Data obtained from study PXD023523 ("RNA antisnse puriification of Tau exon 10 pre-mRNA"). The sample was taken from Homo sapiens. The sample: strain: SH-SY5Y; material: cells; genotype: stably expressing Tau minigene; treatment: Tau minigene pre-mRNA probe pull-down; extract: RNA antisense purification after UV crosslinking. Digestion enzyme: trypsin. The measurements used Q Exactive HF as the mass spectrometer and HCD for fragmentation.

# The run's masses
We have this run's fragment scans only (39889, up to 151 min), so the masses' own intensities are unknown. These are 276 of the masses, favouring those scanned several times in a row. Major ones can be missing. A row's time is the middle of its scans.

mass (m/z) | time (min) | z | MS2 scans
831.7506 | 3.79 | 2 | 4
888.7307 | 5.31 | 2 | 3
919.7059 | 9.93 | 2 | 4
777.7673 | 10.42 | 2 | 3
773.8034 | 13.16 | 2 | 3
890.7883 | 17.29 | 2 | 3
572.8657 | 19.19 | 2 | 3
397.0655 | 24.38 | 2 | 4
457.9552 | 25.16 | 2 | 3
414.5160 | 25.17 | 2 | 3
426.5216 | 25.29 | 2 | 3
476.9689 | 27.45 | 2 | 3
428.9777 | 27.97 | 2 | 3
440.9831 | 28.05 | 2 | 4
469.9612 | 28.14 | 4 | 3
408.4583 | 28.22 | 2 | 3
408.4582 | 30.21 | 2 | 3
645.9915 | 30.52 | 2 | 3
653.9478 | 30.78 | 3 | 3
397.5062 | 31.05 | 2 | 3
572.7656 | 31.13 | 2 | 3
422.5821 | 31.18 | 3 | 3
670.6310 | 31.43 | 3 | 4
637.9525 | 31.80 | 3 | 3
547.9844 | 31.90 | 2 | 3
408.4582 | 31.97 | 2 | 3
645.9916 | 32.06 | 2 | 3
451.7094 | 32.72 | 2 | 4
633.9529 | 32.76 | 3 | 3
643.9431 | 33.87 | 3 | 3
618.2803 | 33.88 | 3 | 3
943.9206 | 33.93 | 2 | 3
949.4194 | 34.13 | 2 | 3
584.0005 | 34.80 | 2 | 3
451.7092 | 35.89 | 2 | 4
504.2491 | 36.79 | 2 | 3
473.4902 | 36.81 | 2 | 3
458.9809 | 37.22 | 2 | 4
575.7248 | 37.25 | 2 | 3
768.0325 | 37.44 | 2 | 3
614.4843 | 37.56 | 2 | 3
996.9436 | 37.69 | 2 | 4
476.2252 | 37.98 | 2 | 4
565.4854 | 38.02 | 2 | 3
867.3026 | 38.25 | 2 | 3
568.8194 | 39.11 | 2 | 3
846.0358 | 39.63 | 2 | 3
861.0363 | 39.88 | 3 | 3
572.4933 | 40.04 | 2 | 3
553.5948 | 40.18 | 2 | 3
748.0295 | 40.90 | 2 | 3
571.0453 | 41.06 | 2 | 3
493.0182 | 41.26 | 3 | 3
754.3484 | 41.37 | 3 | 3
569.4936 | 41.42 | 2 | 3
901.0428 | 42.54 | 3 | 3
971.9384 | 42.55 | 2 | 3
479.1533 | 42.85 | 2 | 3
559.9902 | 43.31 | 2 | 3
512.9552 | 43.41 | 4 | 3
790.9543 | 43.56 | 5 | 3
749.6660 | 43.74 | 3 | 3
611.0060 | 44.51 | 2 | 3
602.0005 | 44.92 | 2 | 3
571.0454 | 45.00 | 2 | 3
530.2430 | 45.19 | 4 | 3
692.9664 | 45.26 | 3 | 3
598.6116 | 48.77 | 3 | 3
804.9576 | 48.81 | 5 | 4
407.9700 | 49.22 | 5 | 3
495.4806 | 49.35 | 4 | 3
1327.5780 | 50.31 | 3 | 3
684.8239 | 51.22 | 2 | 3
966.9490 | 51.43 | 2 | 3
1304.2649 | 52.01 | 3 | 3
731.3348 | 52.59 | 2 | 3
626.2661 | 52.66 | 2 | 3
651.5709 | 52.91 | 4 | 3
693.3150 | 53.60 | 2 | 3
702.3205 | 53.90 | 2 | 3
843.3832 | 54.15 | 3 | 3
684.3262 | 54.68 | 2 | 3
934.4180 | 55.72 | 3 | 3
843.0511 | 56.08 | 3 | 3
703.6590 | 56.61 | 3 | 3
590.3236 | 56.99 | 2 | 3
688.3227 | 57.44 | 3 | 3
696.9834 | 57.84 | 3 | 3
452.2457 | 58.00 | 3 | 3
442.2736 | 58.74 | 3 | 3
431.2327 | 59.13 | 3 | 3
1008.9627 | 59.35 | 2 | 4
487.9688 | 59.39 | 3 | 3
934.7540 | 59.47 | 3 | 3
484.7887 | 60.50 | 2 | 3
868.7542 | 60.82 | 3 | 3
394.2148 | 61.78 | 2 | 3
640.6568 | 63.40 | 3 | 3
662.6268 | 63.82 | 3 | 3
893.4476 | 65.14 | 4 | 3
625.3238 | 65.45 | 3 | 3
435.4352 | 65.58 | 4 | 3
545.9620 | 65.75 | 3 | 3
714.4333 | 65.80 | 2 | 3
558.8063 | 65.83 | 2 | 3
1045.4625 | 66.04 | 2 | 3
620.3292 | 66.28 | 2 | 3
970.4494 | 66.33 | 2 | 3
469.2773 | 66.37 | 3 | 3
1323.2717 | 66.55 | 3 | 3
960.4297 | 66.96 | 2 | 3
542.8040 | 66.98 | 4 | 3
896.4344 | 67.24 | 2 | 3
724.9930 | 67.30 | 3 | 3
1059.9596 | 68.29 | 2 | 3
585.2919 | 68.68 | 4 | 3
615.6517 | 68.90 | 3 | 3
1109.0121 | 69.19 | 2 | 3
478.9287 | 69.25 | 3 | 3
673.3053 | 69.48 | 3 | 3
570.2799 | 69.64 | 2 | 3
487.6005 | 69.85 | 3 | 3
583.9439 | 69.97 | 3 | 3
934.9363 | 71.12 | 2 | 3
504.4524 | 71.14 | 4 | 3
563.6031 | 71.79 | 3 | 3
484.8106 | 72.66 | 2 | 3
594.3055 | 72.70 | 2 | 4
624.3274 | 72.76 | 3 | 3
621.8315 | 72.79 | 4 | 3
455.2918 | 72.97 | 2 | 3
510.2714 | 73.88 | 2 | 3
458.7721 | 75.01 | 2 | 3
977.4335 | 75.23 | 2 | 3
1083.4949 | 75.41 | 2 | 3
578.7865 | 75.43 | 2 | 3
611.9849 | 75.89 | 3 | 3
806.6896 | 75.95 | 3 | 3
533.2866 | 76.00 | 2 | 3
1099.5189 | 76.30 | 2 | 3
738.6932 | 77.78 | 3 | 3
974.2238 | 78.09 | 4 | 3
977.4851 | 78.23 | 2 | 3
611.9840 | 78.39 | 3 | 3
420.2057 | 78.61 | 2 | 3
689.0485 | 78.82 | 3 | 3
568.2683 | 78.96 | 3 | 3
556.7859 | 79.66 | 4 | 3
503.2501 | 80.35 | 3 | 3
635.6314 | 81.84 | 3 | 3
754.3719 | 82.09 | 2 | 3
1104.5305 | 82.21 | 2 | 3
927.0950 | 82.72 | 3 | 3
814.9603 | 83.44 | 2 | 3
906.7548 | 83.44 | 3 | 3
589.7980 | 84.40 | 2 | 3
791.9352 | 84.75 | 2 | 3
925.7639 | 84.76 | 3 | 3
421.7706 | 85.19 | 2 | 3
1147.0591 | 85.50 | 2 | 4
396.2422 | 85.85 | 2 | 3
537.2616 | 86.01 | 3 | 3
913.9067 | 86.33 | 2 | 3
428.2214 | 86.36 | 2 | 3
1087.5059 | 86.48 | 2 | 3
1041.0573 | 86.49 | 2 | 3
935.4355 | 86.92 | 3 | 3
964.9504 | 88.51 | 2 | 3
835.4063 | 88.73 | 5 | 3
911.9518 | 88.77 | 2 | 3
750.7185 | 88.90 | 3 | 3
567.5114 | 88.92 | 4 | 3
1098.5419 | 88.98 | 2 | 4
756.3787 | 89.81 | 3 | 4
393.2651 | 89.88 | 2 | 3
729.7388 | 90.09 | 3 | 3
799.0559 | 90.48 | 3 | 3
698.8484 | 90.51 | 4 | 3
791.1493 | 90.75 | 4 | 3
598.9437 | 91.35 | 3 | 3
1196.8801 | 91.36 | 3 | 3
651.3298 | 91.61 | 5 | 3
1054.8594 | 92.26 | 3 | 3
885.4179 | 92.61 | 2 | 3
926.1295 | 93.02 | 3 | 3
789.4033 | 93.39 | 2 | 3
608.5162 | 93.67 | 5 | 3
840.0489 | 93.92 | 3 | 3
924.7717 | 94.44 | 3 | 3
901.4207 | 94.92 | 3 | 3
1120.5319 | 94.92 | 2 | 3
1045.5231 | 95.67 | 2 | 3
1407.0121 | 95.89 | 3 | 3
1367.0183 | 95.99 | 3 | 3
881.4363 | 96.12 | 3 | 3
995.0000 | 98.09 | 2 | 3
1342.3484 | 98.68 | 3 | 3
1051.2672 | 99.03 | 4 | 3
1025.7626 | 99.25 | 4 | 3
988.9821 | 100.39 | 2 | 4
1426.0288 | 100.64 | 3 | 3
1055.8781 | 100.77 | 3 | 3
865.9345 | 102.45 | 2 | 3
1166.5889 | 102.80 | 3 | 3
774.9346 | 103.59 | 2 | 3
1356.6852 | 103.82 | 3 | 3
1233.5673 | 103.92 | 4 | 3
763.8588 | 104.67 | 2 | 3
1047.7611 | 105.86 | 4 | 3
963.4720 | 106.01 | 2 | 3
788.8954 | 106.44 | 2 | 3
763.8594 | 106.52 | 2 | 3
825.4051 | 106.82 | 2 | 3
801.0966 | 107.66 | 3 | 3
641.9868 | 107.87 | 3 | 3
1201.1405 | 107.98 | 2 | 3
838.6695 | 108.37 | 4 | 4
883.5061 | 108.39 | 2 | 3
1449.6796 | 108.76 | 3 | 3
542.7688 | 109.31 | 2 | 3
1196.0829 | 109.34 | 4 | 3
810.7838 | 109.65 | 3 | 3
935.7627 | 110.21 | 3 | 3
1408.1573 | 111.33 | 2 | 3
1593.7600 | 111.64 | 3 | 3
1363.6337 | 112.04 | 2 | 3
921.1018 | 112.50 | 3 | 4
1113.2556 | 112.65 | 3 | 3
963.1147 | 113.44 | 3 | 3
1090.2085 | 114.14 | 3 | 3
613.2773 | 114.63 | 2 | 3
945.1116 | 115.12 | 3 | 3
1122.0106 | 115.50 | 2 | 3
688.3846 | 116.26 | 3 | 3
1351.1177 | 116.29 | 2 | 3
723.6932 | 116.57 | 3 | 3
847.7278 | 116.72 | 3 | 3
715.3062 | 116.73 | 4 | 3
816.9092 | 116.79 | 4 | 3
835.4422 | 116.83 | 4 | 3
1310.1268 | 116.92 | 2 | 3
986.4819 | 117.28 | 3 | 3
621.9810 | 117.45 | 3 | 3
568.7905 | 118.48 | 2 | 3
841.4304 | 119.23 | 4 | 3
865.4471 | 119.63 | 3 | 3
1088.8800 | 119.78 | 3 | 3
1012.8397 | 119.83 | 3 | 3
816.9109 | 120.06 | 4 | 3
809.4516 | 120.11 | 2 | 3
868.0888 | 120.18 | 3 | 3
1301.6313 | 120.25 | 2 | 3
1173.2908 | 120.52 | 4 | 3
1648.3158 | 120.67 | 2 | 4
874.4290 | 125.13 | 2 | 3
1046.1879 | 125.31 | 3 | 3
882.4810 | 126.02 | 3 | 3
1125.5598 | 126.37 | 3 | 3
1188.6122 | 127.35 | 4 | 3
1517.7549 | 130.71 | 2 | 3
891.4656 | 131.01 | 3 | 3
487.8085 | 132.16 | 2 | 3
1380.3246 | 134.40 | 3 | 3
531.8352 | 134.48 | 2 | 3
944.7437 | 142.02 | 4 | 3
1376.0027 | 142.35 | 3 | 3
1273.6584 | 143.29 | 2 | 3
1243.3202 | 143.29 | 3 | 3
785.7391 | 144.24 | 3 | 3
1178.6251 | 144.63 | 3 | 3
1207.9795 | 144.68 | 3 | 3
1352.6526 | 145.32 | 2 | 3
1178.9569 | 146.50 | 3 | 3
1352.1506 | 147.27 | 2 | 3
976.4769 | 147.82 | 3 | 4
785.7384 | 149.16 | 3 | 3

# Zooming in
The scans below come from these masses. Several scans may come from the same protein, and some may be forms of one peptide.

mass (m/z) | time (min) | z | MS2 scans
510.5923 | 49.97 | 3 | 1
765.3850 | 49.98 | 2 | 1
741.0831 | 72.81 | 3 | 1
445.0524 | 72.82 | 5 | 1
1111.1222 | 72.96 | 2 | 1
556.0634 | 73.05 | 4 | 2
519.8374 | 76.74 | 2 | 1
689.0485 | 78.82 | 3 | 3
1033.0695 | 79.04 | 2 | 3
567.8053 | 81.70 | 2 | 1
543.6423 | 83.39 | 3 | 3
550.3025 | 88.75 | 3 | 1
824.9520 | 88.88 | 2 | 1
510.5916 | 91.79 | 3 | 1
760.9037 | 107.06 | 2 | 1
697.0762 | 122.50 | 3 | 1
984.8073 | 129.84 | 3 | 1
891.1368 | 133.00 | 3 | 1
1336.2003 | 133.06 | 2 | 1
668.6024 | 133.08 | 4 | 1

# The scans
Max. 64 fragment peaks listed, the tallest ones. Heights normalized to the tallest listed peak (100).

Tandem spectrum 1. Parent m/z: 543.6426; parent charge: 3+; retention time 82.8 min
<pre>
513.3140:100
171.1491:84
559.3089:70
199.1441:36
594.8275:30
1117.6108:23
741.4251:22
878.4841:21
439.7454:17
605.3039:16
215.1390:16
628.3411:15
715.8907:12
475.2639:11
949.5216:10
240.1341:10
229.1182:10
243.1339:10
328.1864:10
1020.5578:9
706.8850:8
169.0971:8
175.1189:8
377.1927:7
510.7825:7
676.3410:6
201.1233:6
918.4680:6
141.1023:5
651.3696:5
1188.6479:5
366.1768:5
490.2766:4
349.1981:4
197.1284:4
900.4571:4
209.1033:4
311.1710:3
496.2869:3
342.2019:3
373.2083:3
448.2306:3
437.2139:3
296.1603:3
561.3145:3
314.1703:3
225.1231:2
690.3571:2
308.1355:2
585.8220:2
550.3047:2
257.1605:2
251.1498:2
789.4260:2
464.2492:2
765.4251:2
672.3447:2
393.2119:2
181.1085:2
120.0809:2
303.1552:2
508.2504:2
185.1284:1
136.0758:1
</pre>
What it could be:
1) VVEIAPAAHLDPQLR, 99%
From: Pyruvate carboxylase, mitochondrial (PC, P11498)
Fragment annotation: 513.3140 = y(4), 171.1491 = a(2), 559.3089 = y(10)++, 199.1441 = b(2), 594.8275 = y(11)++, 1117.6108 = y(10), 741.4251 = y(6), 878.4841 = y(7), 439.7454 = y(7)++, 605.3039 = internal PAAHLD, 215.1390 = internal EI-CO, 628.3411 = y(5), 715.8907 = y(13)++, 475.2639 = y(8)++, 949.5216 = y(8), 240.1341 = internal APA, 229.1182 = internal VE, 243.1339 = internal EI, 328.1864 = b(3), 1020.5578 = y(9), 706.8850 = y(13)-H2O++, 169.0971 = internal AP, 175.1189 = y(1), 377.1927 = internal PAAH, 510.7825 = y(9)++, 201.1233 = internal VE-CO, 141.1023 = internal AP-CO, 651.3696 = y(12)++, 1188.6479 = y(11), 366.1768 = internal HLD, 490.2766 = internal PAAHL, 209.1033 = internal AH, 311.1710 = internal APAA, 496.2869 = y(4)-NH3, 342.2019 = internal VEI, 437.2139 = internal AHLD, 296.1603 = internal EIA-H2O, 314.1703 = internal EIA, 225.1231 = internal EI-H2O, 585.8220 = y(11)-H2O++, 550.3047 = y(10)-H2O++, 257.1605 = y(4)++, 251.1498 = internal HL, 765.4251 = y(14)++, 181.1085 = internal AH-CO, 185.1284 = internal IA

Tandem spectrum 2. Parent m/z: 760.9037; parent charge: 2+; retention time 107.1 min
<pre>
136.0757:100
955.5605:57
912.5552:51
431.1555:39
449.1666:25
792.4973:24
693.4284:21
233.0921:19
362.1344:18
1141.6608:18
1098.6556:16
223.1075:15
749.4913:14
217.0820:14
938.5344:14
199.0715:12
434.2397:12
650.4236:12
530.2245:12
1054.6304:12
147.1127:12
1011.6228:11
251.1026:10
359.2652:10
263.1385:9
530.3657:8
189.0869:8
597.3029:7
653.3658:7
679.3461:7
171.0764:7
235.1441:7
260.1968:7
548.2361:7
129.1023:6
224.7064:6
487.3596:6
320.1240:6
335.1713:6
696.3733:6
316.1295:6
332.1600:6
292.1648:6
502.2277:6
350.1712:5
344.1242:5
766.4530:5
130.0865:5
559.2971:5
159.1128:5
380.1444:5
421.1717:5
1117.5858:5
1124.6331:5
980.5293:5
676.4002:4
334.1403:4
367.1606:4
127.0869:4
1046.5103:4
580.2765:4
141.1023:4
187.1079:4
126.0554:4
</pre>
What it could be:
1) ESYSVYVYK(+43.01)VLK, 90%
From: Histone H2B type 1-D (H2BC5, P58876) (or a close relative)
Fragment annotation: 136.0757 = Y immonium, 955.5605 = y(7), 449.1666 = b(4)-H2O, 792.4973 = y(6), 693.4284 = y(5), 233.0921 = internal SY-H2O, 362.1344 = b(3)-H2O, 1141.6608 = y(9), 223.1075 = internal SY-CO, 217.0820 = b(2), 938.5344 = y(7)-NH3, 199.0715 = b(2)-H2O, 434.2397 = internal VYK(+43.01), 1054.6304 = y(8), 147.1127 = y(1), 251.1026 = internal SY, 359.2652 = y(3), 263.1385 = internal VY, 530.3657 = y(4), 189.0869 = a(2), 597.3029 = internal YVYK(+43.01), 235.1441 = internal VY-CO, 260.1968 = y(2), 548.2361 = b(5)-H2O, 129.1023 = y(1)-H2O, 335.1713 = internal YK(+43.01), 332.1600 = internal YSV-H2O, 350.1712 = internal YSV, 130.0865 = y(1)-NH3, 159.1128 = internal SV-CO, 380.1444 = b(3), 1124.6331 = y(9)-NH3, 676.4002 = y(5)-NH3, 187.1079 = internal SV

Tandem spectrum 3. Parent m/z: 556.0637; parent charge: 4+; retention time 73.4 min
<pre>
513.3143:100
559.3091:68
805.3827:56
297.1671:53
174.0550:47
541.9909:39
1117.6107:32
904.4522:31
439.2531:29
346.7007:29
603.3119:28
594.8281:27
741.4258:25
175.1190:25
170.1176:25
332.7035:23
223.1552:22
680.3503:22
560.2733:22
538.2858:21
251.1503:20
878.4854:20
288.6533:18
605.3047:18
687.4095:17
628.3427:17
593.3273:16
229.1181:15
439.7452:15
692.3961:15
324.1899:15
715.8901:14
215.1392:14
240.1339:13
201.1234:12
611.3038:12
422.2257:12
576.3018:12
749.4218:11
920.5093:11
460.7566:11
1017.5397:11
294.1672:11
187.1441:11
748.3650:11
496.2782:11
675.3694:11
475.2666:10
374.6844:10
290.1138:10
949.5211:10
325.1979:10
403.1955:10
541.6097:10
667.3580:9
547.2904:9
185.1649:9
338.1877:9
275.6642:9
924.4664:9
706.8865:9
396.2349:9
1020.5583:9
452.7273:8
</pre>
Relative to scan 1, this peptide measures about 592.32 Da heavier. Shared peaks include that scan's y(7)++, y(8), y(8)++, y(9), y(10), y(10)++, y(11)++ and y(13)++. Moved by the same mass: that scan's b(3) to 920.5093 (b(7) here).
What it could be:
1) RHQK(+43.01)VVEIAPAAHLDPQLR, 90%
From: Pyruvate carboxylase, mitochondrial (PC, P11498)
Fragment annotation: 513.3143 = y(4), 559.3091 = y(10)++, 297.1671 = b(4)++, 1117.6107 = y(10), 346.7007 = b(5)++, 594.8281 = y(11)++, 741.4258 = y(6), 175.1190 = y(1), 223.1552 = internal HL-CO, 251.1503 = internal HL, 878.4854 = y(7), 288.6533 = b(4)-NH3++, 605.3047 = internal PAAHLD, 628.3427 = y(5), 593.3273 = b(4), 229.1181 = internal VE, 439.7452 = y(7)++, 692.3961 = b(5), 715.8901 = y(13)++, 240.1339 = internal APA, 201.1234 = internal VE-CO, 422.2257 = b(3), 576.3018 = b(4)-NH3, 920.5093 = b(7), 460.7566 = b(7)++, 294.1672 = b(2), 675.3694 = b(5)-NH3, 475.2666 = y(8)++, 949.5211 = y(8), 338.1877 = b(5)-NH3++, 706.8865 = y(13)-H2O++, 396.2349 = b(6)++, 1020.5583 = y(9)

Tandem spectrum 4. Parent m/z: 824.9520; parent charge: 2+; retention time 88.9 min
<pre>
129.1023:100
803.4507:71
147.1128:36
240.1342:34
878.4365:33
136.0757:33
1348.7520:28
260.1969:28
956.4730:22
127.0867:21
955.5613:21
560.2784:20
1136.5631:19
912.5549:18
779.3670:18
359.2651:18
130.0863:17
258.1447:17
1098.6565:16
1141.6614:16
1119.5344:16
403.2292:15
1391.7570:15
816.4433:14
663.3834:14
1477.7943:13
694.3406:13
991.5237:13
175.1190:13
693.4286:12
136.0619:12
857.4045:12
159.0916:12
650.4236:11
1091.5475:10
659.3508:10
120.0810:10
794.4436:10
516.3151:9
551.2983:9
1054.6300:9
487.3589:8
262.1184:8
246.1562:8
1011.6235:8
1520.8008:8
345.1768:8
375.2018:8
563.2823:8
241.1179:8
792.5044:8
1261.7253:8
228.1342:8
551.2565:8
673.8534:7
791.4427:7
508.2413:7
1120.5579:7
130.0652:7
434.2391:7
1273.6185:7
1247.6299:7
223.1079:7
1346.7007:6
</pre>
Relative to scan 2, this peptide measures about 128.10 Da heavier. Shared peaks include that scan's y(1), y(2), y(3), y(5), y(6), y(7), y(8) and y(9). Moved by the same mass: that scan's b(2) to 345.1768 (b(3) here), b(3) to 508.2413 (b(4) here).
What it could be:
1) KESYSVYVYK(+43.01)VLK, 85%
2) anything else, 15%
From: Histone H2B type 1-D (H2BC5, P58876) (or a close relative)
Fragment annotation: 129.1023 = y(1)-H2O, 147.1128 = y(1), 240.1342 = b(2)-H2O, 136.0757 = Y immonium, 260.1969 = y(2), 956.4730 = b(8), 955.5613 = y(7), 359.2651 = y(3), 130.0863 = y(1)-NH3, 258.1447 = b(2), 1141.6614 = y(9), 1119.5344 = b(9), 1391.7570 = y(11), 816.4433 = precursor-NH3++, 694.3406 = b(6), 693.4286 = y(5), 857.4045 = b(7), 1091.5475 = a(9), 1054.6300 = y(8), 1520.8008 = y(12), 345.1768 = b(3), 241.1179 = b(2)-NH3, 792.5044 = y(6), 508.2413 = b(4), 434.2391 = internal VYK(+43.01), 1273.6185 = b(10)-NH3

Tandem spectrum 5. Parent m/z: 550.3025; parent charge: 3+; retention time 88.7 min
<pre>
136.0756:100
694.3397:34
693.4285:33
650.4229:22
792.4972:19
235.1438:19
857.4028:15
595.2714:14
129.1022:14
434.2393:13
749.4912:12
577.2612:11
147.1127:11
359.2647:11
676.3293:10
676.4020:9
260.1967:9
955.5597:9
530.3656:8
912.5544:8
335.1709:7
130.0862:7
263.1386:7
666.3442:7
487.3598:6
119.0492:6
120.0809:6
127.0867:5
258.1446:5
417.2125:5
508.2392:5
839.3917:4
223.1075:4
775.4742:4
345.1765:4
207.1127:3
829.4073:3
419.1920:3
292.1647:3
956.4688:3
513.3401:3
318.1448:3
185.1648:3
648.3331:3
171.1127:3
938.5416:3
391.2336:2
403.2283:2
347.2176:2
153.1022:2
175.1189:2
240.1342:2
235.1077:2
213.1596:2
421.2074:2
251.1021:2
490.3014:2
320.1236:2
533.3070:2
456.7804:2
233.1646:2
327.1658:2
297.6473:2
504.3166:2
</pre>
Same neutral mass as scan 4, at another charge and at about the same time. Recurring here: that scan's b(7), b(8), y(1), y(2), y(3), y(5), y(6) and y(7).
What it could be:
1) KESYSVYVYK(+43.01)VLK, 90%
From: Histone H2B type 1-D (H2BC5, P58876) (or a close relative)
Fragment annotation: 136.0756 = Y immonium, 694.3397 = b(6), 693.4285 = y(5), 792.4972 = y(6), 235.1438 = internal VY-CO, 857.4028 = b(7), 595.2714 = b(5), 129.1022 = y(1)-H2O, 434.2393 = internal VYK(+43.01), 577.2612 = b(5)-H2O, 147.1127 = y(1), 359.2647 = y(3), 676.3293 = b(6)-H2O, 676.4020 = y(5)-NH3, 260.1967 = y(2), 955.5597 = y(7), 530.3656 = y(4), 335.1709 = internal YK(+43.01), 130.0862 = y(1)-NH3, 263.1386 = internal VY, 666.3442 = a(6), 258.1446 = b(2), 508.2392 = b(4), 839.3917 = b(7)-H2O, 223.1075 = internal SY-CO, 775.4742 = y(6)-NH3, 345.1765 = b(3), 829.4073 = a(7), 956.4688 = b(8), 513.3401 = y(4)-NH3, 185.1648 = internal VL-CO, 938.5416 = y(7)-NH3, 347.2176 = y(5)++, 240.1342 = b(2)-H2O, 213.1596 = internal VL, 251.1021 = internal SY, 533.3070 = internal VYK(+43.01)V, 327.1658 = b(3)-H2O

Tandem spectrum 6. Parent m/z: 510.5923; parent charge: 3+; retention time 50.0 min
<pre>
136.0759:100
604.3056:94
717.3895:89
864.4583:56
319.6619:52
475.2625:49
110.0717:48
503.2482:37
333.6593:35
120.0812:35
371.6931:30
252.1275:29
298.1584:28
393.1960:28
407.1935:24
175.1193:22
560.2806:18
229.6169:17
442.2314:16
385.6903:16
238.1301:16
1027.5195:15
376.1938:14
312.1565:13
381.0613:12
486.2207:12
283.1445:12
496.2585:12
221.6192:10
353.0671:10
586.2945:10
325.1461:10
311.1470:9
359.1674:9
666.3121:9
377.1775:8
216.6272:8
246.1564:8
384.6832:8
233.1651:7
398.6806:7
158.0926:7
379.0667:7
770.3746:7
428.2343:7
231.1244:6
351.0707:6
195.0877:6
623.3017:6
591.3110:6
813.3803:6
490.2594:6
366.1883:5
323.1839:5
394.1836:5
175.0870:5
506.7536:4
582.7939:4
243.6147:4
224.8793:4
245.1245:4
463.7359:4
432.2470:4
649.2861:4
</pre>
What it could be:
1) HGK(+43.01)HYFIEVNSR, 85%
2) anything else, 15%
From: Pyruvate carboxylase, mitochondrial (PC, P11498)
Fragment annotation: 136.0759 = Y immonium, 604.3056 = y(5), 717.3895 = y(6), 864.4583 = y(7), 475.2625 = y(4), 110.0717 = H immonium, 503.2482 = b(4), 333.6593 = b(5)++, 120.0812 = F immonium, 252.1275 = b(4)++, 407.1935 = b(6)++, 175.1193 = y(1), 1027.5195 = y(8), 376.1938 = y(3), 486.2207 = b(4)-NH3, 586.2945 = y(5)-H2O, 325.1461 = b(5)-NH3++, 359.1674 = y(3)-NH3, 666.3121 = b(5), 398.6806 = b(6)-NH3++, 158.0926 = y(1)-NH3, 195.0877 = b(2), 813.3803 = b(6), 366.1883 = b(3), 175.0870 = b(3)-NH3++, 582.7939 = y(9)++, 243.6147 = b(4)-NH3++, 245.1245 = y(2)-NH3, 463.7359 = b(7)++, 649.2861 = b(5)-NH3

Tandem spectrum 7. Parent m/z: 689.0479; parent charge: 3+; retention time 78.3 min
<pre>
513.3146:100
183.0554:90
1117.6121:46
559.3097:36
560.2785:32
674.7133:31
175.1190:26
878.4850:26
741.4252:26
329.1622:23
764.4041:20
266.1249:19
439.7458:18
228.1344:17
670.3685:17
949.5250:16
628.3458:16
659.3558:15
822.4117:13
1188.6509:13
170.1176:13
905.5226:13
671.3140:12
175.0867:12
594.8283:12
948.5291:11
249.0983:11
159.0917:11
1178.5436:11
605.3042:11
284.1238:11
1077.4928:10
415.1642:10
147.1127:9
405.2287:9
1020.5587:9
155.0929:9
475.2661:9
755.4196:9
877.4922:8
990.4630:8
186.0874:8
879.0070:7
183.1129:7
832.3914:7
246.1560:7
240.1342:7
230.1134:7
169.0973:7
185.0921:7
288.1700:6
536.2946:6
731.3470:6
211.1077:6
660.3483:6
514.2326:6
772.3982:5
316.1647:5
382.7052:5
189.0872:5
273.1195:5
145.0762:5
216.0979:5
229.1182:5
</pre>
Relative to scan 3, this peptide measures about 156.10 Da lighter. Shared peaks include that scan's y(7), y(7)++, y(8), y(8)++, y(9), y(10), y(10)++ and y(11)++. Shifted by that mass, divided by the ion's charge: that scan's b(3) to 266.1249 (b(2) here), b(5) to 536.2946 (b(4) here), b(7) to 764.4041 (b(6) here), b(7)++ to 382.7052 (b(6)++ here).
What it could be:
1) HQK(+43.01)VVEIAPAAHLDPQLR, 90%
From: Pyruvate carboxylase, mitochondrial (PC, P11498)
Fragment annotation: 513.3146 = y(4), 1117.6121 = y(10), 559.3097 = y(10)++, 175.1190 = y(1), 878.4850 = y(7), 741.4252 = y(6), 764.4041 = b(6), 266.1249 = b(2), 439.7458 = y(7)++, 949.5250 = y(8), 628.3458 = y(5), 1188.6509 = y(11), 594.8283 = y(11)++, 948.5291 = b(8), 249.0983 = b(2)-NH3, 605.3042 = internal PAAHLD, 1020.5587 = y(9), 475.2661 = y(8)++, 877.4922 = b(7), 240.1342 = internal APA, 169.0973 = internal AP, 536.2946 = b(4), 211.1077 = internal VE-H2O, 382.7052 = b(6)++, 229.1182 = internal VE

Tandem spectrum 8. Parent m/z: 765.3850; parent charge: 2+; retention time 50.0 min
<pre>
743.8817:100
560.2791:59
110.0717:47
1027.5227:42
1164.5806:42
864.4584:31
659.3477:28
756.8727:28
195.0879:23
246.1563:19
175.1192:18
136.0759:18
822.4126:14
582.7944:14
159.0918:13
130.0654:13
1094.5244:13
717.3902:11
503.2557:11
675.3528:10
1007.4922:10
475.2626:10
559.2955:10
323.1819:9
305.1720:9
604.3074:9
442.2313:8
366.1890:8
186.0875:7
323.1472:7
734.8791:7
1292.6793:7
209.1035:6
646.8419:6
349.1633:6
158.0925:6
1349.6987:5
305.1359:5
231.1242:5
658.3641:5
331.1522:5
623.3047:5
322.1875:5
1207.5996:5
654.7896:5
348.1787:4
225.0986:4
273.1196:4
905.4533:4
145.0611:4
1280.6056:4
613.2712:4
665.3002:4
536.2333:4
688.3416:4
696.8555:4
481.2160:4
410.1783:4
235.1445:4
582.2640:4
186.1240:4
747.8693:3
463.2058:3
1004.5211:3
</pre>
The same neutral mass and time as scan 6, whose b(3), b(4), y(4), y(5), y(6), y(7), y(8) and y(9)++ are here too. So it is probably the same peptide, though this scan can't settle it alone.
What it could be: unidentified

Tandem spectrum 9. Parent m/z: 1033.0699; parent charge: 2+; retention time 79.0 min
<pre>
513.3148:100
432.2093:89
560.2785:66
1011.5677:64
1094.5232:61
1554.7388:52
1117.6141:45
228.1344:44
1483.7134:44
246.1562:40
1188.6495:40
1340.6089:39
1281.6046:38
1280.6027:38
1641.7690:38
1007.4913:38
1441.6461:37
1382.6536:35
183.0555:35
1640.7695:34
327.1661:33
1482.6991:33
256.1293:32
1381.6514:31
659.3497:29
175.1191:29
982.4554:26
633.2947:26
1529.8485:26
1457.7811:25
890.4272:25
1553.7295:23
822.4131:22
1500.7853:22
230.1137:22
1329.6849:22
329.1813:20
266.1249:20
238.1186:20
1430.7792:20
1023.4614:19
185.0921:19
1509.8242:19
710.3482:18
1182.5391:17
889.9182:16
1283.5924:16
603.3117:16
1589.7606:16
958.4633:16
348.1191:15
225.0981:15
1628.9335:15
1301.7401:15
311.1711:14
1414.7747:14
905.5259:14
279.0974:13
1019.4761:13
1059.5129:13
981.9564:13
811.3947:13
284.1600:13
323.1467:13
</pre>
What it could be:
1) HQK(+43.01)VVEIAPAAHLDPQLR, 40%
2) anything else, 60%
From: Pyruvate carboxylase, mitochondrial (PC, P11498), if the peptide is right
Fragment annotation: 513.3148 = y(4), 1117.6141 = y(10), 1188.6495 = y(11), 175.1191 = y(1), 1529.8485 = y(14), 266.1249 = b(2), 1430.7792 = y(13), 1301.7401 = y(12)

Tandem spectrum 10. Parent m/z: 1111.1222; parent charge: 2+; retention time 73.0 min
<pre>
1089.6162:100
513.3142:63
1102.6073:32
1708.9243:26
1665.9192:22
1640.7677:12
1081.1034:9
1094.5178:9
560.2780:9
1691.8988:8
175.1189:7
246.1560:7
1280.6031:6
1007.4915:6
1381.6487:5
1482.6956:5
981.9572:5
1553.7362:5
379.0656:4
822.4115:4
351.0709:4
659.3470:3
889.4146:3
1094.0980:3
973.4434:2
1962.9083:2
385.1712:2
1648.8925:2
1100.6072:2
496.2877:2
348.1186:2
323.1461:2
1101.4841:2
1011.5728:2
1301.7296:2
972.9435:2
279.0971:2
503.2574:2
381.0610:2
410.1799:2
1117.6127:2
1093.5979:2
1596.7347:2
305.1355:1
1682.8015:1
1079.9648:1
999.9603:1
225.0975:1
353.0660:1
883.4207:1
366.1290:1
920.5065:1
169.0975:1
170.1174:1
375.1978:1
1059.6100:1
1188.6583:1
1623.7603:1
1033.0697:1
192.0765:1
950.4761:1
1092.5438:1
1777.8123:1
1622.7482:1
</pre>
What it could be:
1) RHQK(+43.01)VVEIAPAAHLDPQLR, 20%
2) (+43.01)-RHQKVVEIAPAAHLDPQLR, 10%
3) anything else, 70%
The site of the modification is ambiguous.
From: Pyruvate carboxylase, mitochondrial (PC, P11498), if the peptide is right
Fragment annotation (top candidate): 513.3142 = y(4), 1102.6073 = precursor-NH3++, 1708.9243 = b(15), 1691.8988 = b(15)-NH3, 175.1189 = y(1), 496.2877 = y(4)-NH3, 1301.7296 = y(12), 1117.6127 = y(10), 920.5065 = b(7), 1188.6583 = y(11), 1033.0697 = y(18)++

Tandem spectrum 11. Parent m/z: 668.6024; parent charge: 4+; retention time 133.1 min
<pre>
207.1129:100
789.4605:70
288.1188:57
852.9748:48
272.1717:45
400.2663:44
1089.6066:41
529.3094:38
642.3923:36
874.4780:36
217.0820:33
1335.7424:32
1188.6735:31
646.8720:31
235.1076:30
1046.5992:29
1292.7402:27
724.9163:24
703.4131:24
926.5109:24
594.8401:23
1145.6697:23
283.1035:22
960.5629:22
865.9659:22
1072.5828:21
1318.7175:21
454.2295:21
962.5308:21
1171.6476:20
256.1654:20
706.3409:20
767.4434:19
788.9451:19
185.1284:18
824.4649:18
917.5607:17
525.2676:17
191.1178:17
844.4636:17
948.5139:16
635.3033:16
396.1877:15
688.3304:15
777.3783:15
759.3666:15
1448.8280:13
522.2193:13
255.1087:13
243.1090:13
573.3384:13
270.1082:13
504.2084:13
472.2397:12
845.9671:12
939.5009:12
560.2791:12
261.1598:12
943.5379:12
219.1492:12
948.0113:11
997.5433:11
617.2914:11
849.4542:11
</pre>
What it could be:
1) AYSEALAAFGNGALFVEK(+43.01)FIEKPR, 90%
From: Pyruvate carboxylase, mitochondrial (PC, P11498)
Fragment annotation: 207.1129 = a(2), 789.4605 = y(6), 288.1188 = internal SEA, 272.1717 = y(2), 400.2663 = y(3), 1089.6066 = y(8), 529.3094 = y(4), 642.3923 = y(5), 874.4780 = y(15)++, 217.0820 = internal SE, 1335.7424 = y(10), 1188.6735 = y(9), 235.1076 = b(2), 724.9163 = y(11)++, 594.8401 = y(9)++, 960.5629 = y(7), 865.9659 = y(15)-NH3++, 1072.5828 = y(8)-NH3, 1318.7175 = y(10)-NH3, 1171.6476 = y(9)-NH3, 256.1654 = internal ALA, 706.3409 = b(7), 788.9451 = y(13)++, 185.1284 = internal AL, 948.5139 = y(16)++ iso1, 635.3033 = b(6), 688.3304 = b(7)-H2O, 777.3783 = b(8), 759.3666 = b(8)-H2O, 1448.8280 = y(11), 522.2193 = b(5), 243.1090 = internal NGA, 270.1082 = internal SEA-H2O, 504.2084 = b(5)-H2O, 845.9671 = y(14)++, 939.5009 = y(16)-NH3++, 261.1598 = internal LF, 943.5379 = y(7)-NH3, 948.0113 = y(16)++, 617.2914 = b(6)-H2O

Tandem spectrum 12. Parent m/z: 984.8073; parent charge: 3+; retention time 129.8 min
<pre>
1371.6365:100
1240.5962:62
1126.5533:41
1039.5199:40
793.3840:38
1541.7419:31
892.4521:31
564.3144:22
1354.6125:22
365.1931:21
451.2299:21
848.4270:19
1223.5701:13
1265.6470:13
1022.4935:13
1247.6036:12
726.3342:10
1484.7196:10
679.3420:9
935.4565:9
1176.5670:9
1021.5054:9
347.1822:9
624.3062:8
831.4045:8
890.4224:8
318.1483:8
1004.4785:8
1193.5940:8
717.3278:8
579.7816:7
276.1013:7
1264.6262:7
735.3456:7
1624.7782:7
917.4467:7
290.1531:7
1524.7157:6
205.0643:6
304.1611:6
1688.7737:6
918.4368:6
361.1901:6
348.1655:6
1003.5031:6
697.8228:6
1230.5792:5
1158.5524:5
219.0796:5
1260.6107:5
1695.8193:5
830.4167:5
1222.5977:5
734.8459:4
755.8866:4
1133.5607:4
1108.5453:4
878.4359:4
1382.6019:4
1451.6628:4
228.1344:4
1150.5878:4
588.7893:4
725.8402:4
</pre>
What it could be:
1) QVHPDTGISSK(+43.01)AM(+15.99)GIMNSFVNDIFER, 90%
From: Histone H2B type 1-D (H2BC5, P58876) (or a close relative)
Fragment annotation: 1371.6365 = y(11), 1240.5962 = y(10), 1126.5533 = y(9), 1039.5199 = y(8), 793.3840 = y(6), 1541.7419 = y(13), 892.4521 = y(7), 564.3144 = y(4), 1354.6125 = y(11)-NH3, 365.1931 = b(3), 451.2299 = y(3), 848.4270 = b(8), 1223.5701 = y(10)-NH3, 1022.4935 = b(10), 1247.6036 = b(12)-NH3, 726.3342 = b(14)-NH3++, 1484.7196 = y(12), 679.3420 = y(5), 935.4565 = b(9), 1176.5670 = b(11)-NH3, 1021.5054 = y(8)-H2O, 347.1822 = b(3)-H2O, 624.3062 = b(12)-NH3++, 831.4045 = b(8)-NH3, 318.1483 = internal M(+15.99)GI, 1004.4785 = b(10)-H2O, 1193.5940 = b(11), 717.3278 = b(7)-H2O, 276.1013 = internal AM(+15.99)G, 1264.6262 = b(12), 735.3456 = b(7), 1624.7782 = y(14)-CH4SO, 917.4467 = b(9)-H2O, 1524.7157 = y(13)-NH3, 205.0643 = internal M(+15.99)G, 304.1611 = y(2), 1688.7737 = y(14), 918.4368 = b(9)-NH3, 361.1901 = internal FVN, 348.1655 = b(3)-NH3, 697.8228 = b(13)-NH3++, 219.0796 = internal AM(+15.99), 1695.8193 = y(15)-CH4SO, 830.4167 = b(8)-H2O, 734.8459 = b(14)++, 1108.5453 = y(9)-H2O, 1451.6628 = b(14)-NH3, 228.1344 = b(2), 588.7893 = b(11)-NH3++, 725.8402 = b(14)-H2O++

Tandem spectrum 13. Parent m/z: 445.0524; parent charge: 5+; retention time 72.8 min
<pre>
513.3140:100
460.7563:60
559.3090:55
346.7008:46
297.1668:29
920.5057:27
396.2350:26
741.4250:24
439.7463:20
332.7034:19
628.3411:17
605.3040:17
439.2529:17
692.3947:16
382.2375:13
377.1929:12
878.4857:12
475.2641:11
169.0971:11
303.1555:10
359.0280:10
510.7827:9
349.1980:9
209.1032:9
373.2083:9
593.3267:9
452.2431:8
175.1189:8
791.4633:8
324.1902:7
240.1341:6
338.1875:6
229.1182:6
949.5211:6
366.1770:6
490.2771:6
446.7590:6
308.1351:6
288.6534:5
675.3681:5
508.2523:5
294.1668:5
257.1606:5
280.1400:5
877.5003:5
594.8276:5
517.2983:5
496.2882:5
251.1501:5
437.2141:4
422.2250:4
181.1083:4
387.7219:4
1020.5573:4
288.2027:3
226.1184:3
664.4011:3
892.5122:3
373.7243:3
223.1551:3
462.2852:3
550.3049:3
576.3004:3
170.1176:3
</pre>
The same neutral mass as scan 3, at another charge. Shared peaks include scan 3's y(6), y(7), y(7)++, y(8), y(8)++, y(9), y(10)++ and y(11)++.
What it could be:
1) RHQK(+43.01)VVEIAPAAHLDPQLR, 90%
From: Pyruvate carboxylase, mitochondrial (PC, P11498)
Fragment annotation: 513.3140 = y(4), 460.7563 = b(7)++, 559.3090 = y(10)++, 346.7008 = b(5)++, 297.1668 = b(4)++, 920.5057 = b(7), 396.2350 = b(6)++, 741.4250 = y(6), 439.7463 = y(7)++, 628.3411 = y(5), 605.3040 = internal PAAHLD, 692.3947 = b(5), 377.1929 = internal PAAH, 878.4857 = y(7), 475.2641 = y(8)++, 169.0971 = internal AP, 510.7827 = y(9)++, 209.1032 = internal AH, 373.2083 = y(10)+++, 593.3267 = b(4), 452.2431 = b(7)-NH3++, 175.1189 = y(1), 791.4633 = b(6), 240.1341 = internal APA, 338.1875 = b(5)-NH3++, 229.1182 = internal VE, 949.5211 = y(8), 366.1770 = internal HLD, 490.2771 = internal PAAHL, 288.6534 = b(4)-NH3++, 675.3681 = b(5)-NH3, 294.1668 = b(2), 257.1606 = y(4)++, 280.1400 = internal AAH, 594.8276 = y(11)++, 517.2983 = b(8)++, 496.2882 = y(4)-NH3, 251.1501 = internal HL, 437.2141 = internal AHLD, 422.2250 = b(3), 181.1083 = internal AH-CO, 387.7219 = b(6)-NH3++, 1020.5573 = y(9), 288.2027 = y(2), 226.1184 = internal PQ, 664.4011 = a(5), 892.5122 = a(7), 223.1551 = internal HL-CO, 550.3049 = y(10)-H2O++, 576.3004 = b(4)-NH3

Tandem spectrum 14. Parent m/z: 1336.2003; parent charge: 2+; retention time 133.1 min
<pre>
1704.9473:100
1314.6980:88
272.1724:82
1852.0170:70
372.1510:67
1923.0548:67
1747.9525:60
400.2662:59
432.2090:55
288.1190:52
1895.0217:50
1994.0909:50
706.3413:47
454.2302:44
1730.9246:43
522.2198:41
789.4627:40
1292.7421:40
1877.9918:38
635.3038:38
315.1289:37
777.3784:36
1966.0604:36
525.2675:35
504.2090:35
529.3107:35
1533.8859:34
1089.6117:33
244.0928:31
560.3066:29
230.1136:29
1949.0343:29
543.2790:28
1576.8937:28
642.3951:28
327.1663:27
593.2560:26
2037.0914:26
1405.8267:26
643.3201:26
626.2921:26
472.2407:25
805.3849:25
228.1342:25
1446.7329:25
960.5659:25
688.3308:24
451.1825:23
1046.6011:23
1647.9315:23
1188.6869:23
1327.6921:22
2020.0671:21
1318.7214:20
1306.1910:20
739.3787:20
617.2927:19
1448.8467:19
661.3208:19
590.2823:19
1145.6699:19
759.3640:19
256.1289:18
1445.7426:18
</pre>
Same neutral mass and time as scan 11, whose y(3), y(4), y(5), y(6), y(7), y(8), y(9) and y(11) recur. So it is probably the same peptide, although on its own this scan gives no match.
What it could be: unassigned

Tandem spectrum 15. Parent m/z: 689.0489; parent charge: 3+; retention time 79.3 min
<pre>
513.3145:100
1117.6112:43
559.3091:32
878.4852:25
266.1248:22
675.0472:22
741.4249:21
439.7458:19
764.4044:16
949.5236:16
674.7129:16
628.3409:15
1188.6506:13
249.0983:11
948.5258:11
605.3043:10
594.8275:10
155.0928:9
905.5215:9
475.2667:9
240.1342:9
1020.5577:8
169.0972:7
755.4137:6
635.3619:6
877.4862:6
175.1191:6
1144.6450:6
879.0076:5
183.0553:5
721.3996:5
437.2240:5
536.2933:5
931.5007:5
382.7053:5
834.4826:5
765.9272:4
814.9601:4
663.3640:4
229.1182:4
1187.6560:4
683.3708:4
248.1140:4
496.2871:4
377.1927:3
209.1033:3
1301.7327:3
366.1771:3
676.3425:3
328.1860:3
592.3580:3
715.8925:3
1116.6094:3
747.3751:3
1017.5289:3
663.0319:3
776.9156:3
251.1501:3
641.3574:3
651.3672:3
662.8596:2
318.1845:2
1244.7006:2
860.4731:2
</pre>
The same precursor as scan 7. The peaks in common include scan 7's y(7)++, y(8), y(8)++, y(9), y(10), y(10)++, y(11) and y(11)++.
What it could be:
1) HQK(+43.01)VVEIAPAAHLDPQLR, 90%
From: Pyruvate carboxylase, mitochondrial (PC, P11498)
Fragment annotation: 513.3145 = y(4), 1117.6112 = y(10), 559.3091 = y(10)++, 878.4852 = y(7), 266.1248 = b(2), 741.4249 = y(6), 439.7458 = y(7)++, 764.4044 = b(6), 949.5236 = y(8), 628.3409 = y(5), 1188.6506 = y(11), 249.0983 = b(2)-NH3, 948.5258 = b(8), 605.3043 = internal PAAHLD, 594.8275 = y(11)++, 475.2667 = y(8)++, 240.1342 = internal APA, 1020.5577 = y(9), 169.0972 = internal AP, 635.3619 = b(5), 877.4862 = b(7), 175.1191 = y(1), 437.2240 = b(3), 536.2933 = b(4), 931.5007 = b(8)-NH3, 382.7053 = b(6)++, 814.9601 = y(15)++, 229.1182 = internal VE, 1187.6560 = b(11), 683.3708 = precursor-NH3+++, 248.1140 = b(2)-H2O, 496.2871 = y(4)-NH3, 377.1927 = internal PAAH, 209.1033 = internal AH, 1301.7327 = y(12), 366.1771 = internal HLD, 328.1860 = internal VVE, 715.8925 = y(13)++, 1116.6094 = b(10), 747.3751 = b(6)-NH3, 776.9156 = b(14)++, 251.1501 = internal HL, 651.3672 = y(12)++, 662.8596 = b(12)++, 318.1845 = b(5)++

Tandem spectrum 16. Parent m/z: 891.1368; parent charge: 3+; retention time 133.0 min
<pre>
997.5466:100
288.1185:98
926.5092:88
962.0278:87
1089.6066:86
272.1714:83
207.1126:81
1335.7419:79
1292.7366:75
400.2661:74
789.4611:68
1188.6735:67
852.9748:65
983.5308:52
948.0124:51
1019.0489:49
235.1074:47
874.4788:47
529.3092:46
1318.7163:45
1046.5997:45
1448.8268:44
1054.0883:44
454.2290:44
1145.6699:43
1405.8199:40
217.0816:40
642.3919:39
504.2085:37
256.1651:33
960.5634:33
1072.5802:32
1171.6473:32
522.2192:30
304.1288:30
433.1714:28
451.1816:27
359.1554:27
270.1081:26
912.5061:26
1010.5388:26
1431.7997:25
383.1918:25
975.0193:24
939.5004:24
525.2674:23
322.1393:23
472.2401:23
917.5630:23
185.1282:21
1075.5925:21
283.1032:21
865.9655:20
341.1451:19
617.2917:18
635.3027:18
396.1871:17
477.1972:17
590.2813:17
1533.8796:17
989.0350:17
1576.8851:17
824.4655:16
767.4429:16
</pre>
The same neutral mass and time as scan 11, whose y(6), y(7), y(8), y(9), y(10), y(11), y(15)++ and y(16)++ are here too. So this is probably the same peptide, though this scan can't settle it alone.
What it could be: no reliable match

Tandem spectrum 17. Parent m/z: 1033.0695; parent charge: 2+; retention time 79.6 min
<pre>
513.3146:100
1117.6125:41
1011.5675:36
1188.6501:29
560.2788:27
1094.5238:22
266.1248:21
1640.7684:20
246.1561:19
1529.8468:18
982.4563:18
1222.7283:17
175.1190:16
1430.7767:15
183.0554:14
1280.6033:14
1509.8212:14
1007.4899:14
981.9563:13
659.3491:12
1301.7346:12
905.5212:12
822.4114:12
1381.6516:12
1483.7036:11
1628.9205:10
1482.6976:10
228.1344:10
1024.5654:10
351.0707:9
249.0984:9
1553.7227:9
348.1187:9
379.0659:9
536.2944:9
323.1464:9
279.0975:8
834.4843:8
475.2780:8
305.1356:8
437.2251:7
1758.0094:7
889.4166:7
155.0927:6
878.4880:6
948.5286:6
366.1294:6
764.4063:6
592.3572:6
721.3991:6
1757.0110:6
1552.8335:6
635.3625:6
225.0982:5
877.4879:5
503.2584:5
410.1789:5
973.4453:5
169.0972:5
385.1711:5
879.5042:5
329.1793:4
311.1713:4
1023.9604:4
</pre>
Same neutral mass as scan 15, in a different charge state and at about the same time. Recurring here: that scan's b(7), b(8), y(1), y(4), y(7), y(10), y(11) and y(12).
What it could be:
1) HQK(+43.01)VVEIAPAAHLDPQLR, 90%
From: Pyruvate carboxylase, mitochondrial (PC, P11498)
Fragment annotation: 513.3146 = y(4), 1117.6125 = y(10), 1188.6501 = y(11), 266.1248 = b(2), 1529.8468 = y(14), 175.1190 = y(1), 1430.7767 = y(13), 1301.7346 = y(12), 1628.9205 = y(15), 1024.5654 = precursor-NH3++, 249.0984 = b(2)-NH3, 536.2944 = b(4), 437.2251 = b(3), 878.4880 = y(7), 948.5286 = b(8), 764.4063 = b(6), 1552.8335 = b(14), 635.3625 = b(5), 877.4879 = b(7), 169.0972 = internal AP, 311.1713 = internal APAA

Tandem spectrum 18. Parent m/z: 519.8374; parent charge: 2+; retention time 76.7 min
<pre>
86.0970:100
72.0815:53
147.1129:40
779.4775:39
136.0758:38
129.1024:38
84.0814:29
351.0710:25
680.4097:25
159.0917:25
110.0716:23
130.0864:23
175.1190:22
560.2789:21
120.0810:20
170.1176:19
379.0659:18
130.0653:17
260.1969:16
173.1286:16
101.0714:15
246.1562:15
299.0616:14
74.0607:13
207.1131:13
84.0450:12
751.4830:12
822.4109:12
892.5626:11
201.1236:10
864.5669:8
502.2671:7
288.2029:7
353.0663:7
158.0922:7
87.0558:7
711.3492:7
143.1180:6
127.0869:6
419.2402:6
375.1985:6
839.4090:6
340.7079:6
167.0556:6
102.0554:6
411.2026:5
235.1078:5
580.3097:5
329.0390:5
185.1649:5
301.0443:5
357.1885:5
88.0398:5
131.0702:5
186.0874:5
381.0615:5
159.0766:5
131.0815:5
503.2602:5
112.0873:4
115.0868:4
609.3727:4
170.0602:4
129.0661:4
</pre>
What it could be:
1) RPELLAVIK, 95%
From: Peptide chain release factor 1-like, mitochondrial (MTRF1L, Q9UGC7)
Fragment annotation: 86.0970 = L/I immonium, 72.0815 = V immonium, 147.1129 = y(1), 779.4775 = b(7), 129.1024 = y(1)-H2O, 84.0814 = K-NH3 immonium, 680.4097 = b(6), 130.0864 = y(1)-NH3, 260.1969 = y(2), 84.0450 = E-H2O immonium, 751.4830 = a(7), 892.5626 = b(8), 864.5669 = a(8), 340.7079 = b(6)++, 102.0554 = E immonium, 112.0873 = R-NH3 immonium, 609.3727 = b(5)

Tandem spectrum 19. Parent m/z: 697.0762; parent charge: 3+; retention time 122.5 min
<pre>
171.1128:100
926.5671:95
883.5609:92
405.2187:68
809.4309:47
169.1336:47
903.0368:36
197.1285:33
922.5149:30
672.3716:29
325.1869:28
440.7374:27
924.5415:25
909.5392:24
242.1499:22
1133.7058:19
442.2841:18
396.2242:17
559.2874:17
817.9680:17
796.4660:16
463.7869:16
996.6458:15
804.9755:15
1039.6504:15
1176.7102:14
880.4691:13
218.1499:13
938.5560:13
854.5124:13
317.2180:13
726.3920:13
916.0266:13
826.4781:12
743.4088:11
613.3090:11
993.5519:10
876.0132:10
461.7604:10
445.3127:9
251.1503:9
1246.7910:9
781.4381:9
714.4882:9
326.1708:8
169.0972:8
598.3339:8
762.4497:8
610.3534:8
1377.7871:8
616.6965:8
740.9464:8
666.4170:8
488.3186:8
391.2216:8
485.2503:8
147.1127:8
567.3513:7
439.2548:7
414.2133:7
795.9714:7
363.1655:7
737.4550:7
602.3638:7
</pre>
What it could be:
1) GLAPVQAYLHIPDIIK(+43.01)VAK, 80%
2) anything else, 20%
From: Pyruvate carboxylase, mitochondrial (PC, P11498), if the peptide is right
Fragment annotation: 171.1128 = b(2), 926.5671 = y(8), 672.3716 = internal PVQAYL, 325.1869 = internal PVQ, 924.5415 = y(16)++, 909.5392 = y(8)-NH3, 242.1499 = b(3), 396.2242 = internal APVQ, 559.2874 = internal PVQAY, 817.9680 = y(14)-NH3++, 463.7869 = y(8)++, 1039.6504 = y(9), 1176.7102 = y(10), 218.1499 = y(2), 317.2180 = y(3), 916.0266 = y(16)-NH3++, 826.4781 = y(14)++, 876.0132 = y(15)++, 714.4882 = y(6), 326.1708 = internal IPD, 762.4497 = y(13)++, 610.3534 = internal PDIIK(+43.01), 616.6965 = y(16)+++, 488.3186 = y(4), 485.2503 = internal AYLH, 147.1127 = y(1), 439.2548 = internal IPDI, 414.2133 = internal YLH, 363.1655 = internal QAY

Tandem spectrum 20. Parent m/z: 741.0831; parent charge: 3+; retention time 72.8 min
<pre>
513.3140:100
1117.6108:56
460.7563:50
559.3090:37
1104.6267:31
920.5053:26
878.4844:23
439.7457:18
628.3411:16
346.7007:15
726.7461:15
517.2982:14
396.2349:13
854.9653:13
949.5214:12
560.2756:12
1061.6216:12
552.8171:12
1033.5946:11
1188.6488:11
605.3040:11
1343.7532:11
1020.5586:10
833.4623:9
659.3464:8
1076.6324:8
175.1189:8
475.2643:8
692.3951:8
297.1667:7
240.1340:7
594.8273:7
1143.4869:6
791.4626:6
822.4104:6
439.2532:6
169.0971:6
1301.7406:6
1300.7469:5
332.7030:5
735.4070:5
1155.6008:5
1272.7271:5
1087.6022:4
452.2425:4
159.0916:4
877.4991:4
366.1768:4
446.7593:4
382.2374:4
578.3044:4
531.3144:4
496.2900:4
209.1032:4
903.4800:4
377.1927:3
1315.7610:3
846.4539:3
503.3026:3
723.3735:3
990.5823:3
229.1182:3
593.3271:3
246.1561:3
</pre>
Same neutral mass as scan 3, in a different charge state. The peaks in common include scan 3's y(7), y(7)++, y(8), y(8)++, y(9), y(10), y(10)++ and y(11)++.
What it could be:
1) RHQK(+43.01)VVEIAPAAHLDPQLR, 85%
2) anything else, 15%
From: Pyruvate carboxylase, mitochondrial (PC, P11498)
Fragment annotation: 513.3140 = y(4), 1117.6108 = y(10), 460.7563 = b(7)++, 559.3090 = y(10)++, 1104.6267 = b(9), 920.5053 = b(7), 878.4844 = y(7), 439.7457 = y(7)++, 628.3411 = y(5), 346.7007 = b(5)++, 517.2982 = b(8)++, 396.2349 = b(6)++, 854.9653 = b(15)++, 949.5214 = y(8), 552.8171 = b(9)++, 1033.5946 = b(8), 1188.6488 = y(11), 605.3040 = internal PAAHLD, 1343.7532 = b(12), 1020.5586 = y(9), 1076.6324 = a(9), 175.1189 = y(1), 475.2643 = y(8)++, 692.3951 = b(5), 297.1667 = b(4)++, 240.1340 = internal APA, 594.8273 = y(11)++, 791.4626 = b(6), 169.0971 = internal AP, 1301.7406 = y(12), 735.4070 = precursor-NH3+++, 1272.7271 = b(11), 1087.6022 = b(9)-NH3, 452.2425 = b(7)-NH3++, 366.1768 = internal HLD, 496.2900 = y(4)-NH3, 209.1032 = internal AH, 377.1927 = internal PAAH, 1315.7610 = a(12), 846.4539 = b(15)-NH3++, 229.1182 = internal VE, 593.3271 = b(4)

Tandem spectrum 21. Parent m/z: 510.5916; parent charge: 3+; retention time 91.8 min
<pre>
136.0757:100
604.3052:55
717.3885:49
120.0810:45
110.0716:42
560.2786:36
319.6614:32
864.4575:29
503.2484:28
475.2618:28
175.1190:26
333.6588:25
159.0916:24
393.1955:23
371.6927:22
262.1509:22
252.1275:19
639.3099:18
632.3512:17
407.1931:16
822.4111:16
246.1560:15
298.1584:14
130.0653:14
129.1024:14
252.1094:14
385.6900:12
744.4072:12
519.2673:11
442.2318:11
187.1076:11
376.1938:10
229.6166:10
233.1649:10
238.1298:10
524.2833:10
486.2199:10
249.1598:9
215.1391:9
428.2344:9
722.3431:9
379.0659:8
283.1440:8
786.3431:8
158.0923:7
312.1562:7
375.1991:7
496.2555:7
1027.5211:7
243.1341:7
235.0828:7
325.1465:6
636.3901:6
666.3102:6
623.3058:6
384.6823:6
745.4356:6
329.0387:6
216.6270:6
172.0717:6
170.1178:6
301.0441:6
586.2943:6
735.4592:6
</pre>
Same precursor as scan 6, but 42 min later. Recurring here: scan 6's b(6)++, y(1), y(3), y(4), y(5), y(6), y(7) and y(8).
What it could be:
1) HGK(+43.01)HYFIEVNSR, 80%
2) (+43.01)-HGKHYFIEVNSR, 10%
3) anything else, 10%
The site of the modification is ambiguous.
From: Pyruvate carboxylase, mitochondrial (PC, P11498)
Fragment annotation (top candidate): 136.0757 = Y immonium, 604.3052 = y(5), 717.3885 = y(6), 120.0810 = F immonium, 110.0716 = H immonium, 864.4575 = y(7), 503.2484 = b(4), 475.2618 = y(4), 175.1190 = y(1), 333.6588 = b(5)++, 262.1509 = y(2), 252.1275 = b(4)++, 407.1931 = b(6)++, 376.1938 = y(3), 486.2199 = b(4)-NH3, 215.1391 = internal IE-CO, 158.0923 = y(1)-NH3, 1027.5211 = y(8), 243.1341 = internal IE, 325.1465 = b(5)-NH3++, 666.3102 = b(5), 586.2943 = y(5)-H2O

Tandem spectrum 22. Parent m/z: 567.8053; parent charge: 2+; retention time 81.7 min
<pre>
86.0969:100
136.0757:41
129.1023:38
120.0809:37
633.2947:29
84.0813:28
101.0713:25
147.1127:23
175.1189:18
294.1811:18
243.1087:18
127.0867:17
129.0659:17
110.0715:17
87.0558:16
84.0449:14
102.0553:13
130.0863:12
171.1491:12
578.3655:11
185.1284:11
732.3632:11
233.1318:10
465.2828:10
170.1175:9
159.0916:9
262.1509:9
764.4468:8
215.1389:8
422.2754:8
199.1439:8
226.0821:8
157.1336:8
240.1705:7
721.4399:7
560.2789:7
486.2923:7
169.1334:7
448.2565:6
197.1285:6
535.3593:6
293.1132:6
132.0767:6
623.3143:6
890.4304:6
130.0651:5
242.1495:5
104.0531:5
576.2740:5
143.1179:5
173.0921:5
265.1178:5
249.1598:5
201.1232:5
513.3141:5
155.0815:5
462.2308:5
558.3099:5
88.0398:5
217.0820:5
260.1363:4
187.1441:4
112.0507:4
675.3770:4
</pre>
What it could be:
1) GANQWIK(+43.01)FK, 90%
From: Pyruvate dehydrogenase E1 component subunit alpha, somatic form, mitochondrial (PDHA1, P08559)
Fragment annotation: 86.0969 = L/I immonium, 129.1023 = y(1)-H2O, 120.0809 = F immonium, 84.0813 = K-NH3 immonium, 101.0713 = a(2), 147.1127 = y(1), 294.1811 = y(2), 243.1087 = b(3), 129.0659 = b(2), 87.0558 = N immonium, 84.0449 = Q-NH3 immonium, 130.0863 = y(1)-NH3, 578.3655 = y(4), 465.2828 = y(3), 159.0916 = W immonium, 764.4468 = y(5), 226.0821 = b(3)-NH3, 448.2565 = y(3)-NH3

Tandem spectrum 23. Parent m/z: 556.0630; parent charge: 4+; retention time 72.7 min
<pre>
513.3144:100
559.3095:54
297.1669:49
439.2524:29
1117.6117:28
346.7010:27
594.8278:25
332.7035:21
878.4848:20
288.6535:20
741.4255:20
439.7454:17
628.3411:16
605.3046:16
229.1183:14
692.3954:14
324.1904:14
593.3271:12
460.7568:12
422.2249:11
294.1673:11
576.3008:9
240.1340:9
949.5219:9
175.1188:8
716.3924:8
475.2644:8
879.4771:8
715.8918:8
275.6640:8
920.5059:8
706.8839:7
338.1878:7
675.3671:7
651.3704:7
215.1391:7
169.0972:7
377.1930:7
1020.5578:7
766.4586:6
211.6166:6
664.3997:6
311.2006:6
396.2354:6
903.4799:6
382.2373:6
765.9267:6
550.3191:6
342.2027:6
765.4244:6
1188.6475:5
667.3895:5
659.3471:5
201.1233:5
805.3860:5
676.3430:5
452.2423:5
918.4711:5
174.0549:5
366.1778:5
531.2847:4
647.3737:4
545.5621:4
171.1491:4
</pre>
The same neutral mass as scan 13, in a different charge state and at about the same time. Recurring here: scan 13's y(6), y(7), y(7)++, y(8), y(8)++, y(9), y(10)++ and y(11)++.
What it could be:
1) RHQK(+43.01)VVEIAPAAHLDPQLR, 90%
From: Pyruvate carboxylase, mitochondrial (PC, P11498)
Fragment annotation: 513.3144 = y(4), 559.3095 = y(10)++, 297.1669 = b(4)++, 1117.6117 = y(10), 346.7010 = b(5)++, 594.8278 = y(11)++, 878.4848 = y(7), 288.6535 = b(4)-NH3++, 741.4255 = y(6), 439.7454 = y(7)++, 628.3411 = y(5), 605.3046 = internal PAAHLD, 229.1183 = internal VE, 692.3954 = b(5), 324.1904 = internal VEI-H2O, 593.3271 = b(4), 460.7568 = b(7)++, 422.2249 = b(3), 294.1673 = b(2), 576.3008 = b(4)-NH3, 240.1340 = internal APA, 949.5219 = y(8), 175.1188 = y(1), 716.3924 = y(13)++ iso1, 475.2644 = y(8)++, 715.8918 = y(13)++, 920.5059 = b(7), 706.8839 = y(13)-H2O++, 338.1878 = b(5)-NH3++, 675.3671 = b(5)-NH3, 651.3704 = y(12)++, 169.0972 = internal AP, 377.1930 = internal PAAH, 1020.5578 = y(9), 211.6166 = b(3)++, 664.3997 = a(5), 396.2354 = b(6)++, 765.9267 = y(14)++ iso1, 342.2027 = internal VEI, 765.4244 = y(14)++, 1188.6475 = y(11), 201.1233 = internal VE-CO, 452.2423 = b(7)-NH3++, 366.1778 = internal HLD

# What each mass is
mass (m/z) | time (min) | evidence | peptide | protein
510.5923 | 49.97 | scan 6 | HGK(+43.01)HYFIEVNSR | PC
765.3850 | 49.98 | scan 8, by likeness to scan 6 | HGK(+43.01)HYFIEVNSR | PC
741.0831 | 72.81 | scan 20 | RHQK(+43.01)VVEIAPAAHLDPQLR | PC
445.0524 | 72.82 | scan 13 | RHQK(+43.01)VVEIAPAAHLDPQLR | PC
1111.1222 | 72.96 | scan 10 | RHQK(+43.01)VVEIAPAAHLDPQLR (only a guess) | PC, if the peptide is right
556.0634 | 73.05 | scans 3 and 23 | RHQK(+43.01)VVEIAPAAHLDPQLR | PC
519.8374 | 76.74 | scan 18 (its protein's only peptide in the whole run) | RPELLAVIK | MTRF1L (rests on one peptide)
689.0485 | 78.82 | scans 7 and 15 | HQK(+43.01)VVEIAPAAHLDPQLR | PC
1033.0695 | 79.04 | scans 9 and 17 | HQK(+43.01)VVEIAPAAHLDPQLR | PC
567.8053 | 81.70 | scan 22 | GANQWIK(+43.01)FK | PDHA1
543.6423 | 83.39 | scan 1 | VVEIAPAAHLDPQLR | PC
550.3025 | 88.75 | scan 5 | KESYSVYVYK(+43.01)VLK | H2BC5 (or a close relative)
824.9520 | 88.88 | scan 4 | KESYSVYVYK(+43.01)VLK | H2BC5 (or a close relative)
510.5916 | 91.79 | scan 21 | HGK(+43.01)HYFIEVNSR (site uncertain) | PC
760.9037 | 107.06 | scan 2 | ESYSVYVYK(+43.01)VLK | H2BC5 (or a close relative)
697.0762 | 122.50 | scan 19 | GLAPVQAYLHIPDIIK(+43.01)VAK (uncertain) | PC, if the peptide is right
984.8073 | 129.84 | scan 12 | QVHPDTGISSK(+43.01)AM(+15.99)GIMNSFVNDIFER | H2BC5 (or a close relative)
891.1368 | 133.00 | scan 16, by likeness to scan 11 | AYSEALAAFGNGALFVEK(+43.01)FIEKPR | PC
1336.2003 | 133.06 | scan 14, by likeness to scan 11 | AYSEALAAFGNGALFVEK(+43.01)FIEKPR | PC
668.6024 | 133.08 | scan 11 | AYSEALAAFGNGALFVEK(+43.01)FIEKPR | PC

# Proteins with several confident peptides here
- Scans 1, 3, 6, 7, 11, 13, 15, 17, 20, 21 and 23: 5 peptides of Pyruvate carboxylase, mitochondrial (PC, P11498). These scans cover residues 220-243, 270-288 and 317-328 of its 1178 residues. Scans 9, 10 and 19 may belong here too.
- Scans 2, 4, 5 and 12: 3 peptides of Histone H2B type 1-D (H2BC5, P58876). These scans cover residues 35-73 of its 126 residues. Each could also come from a close relative.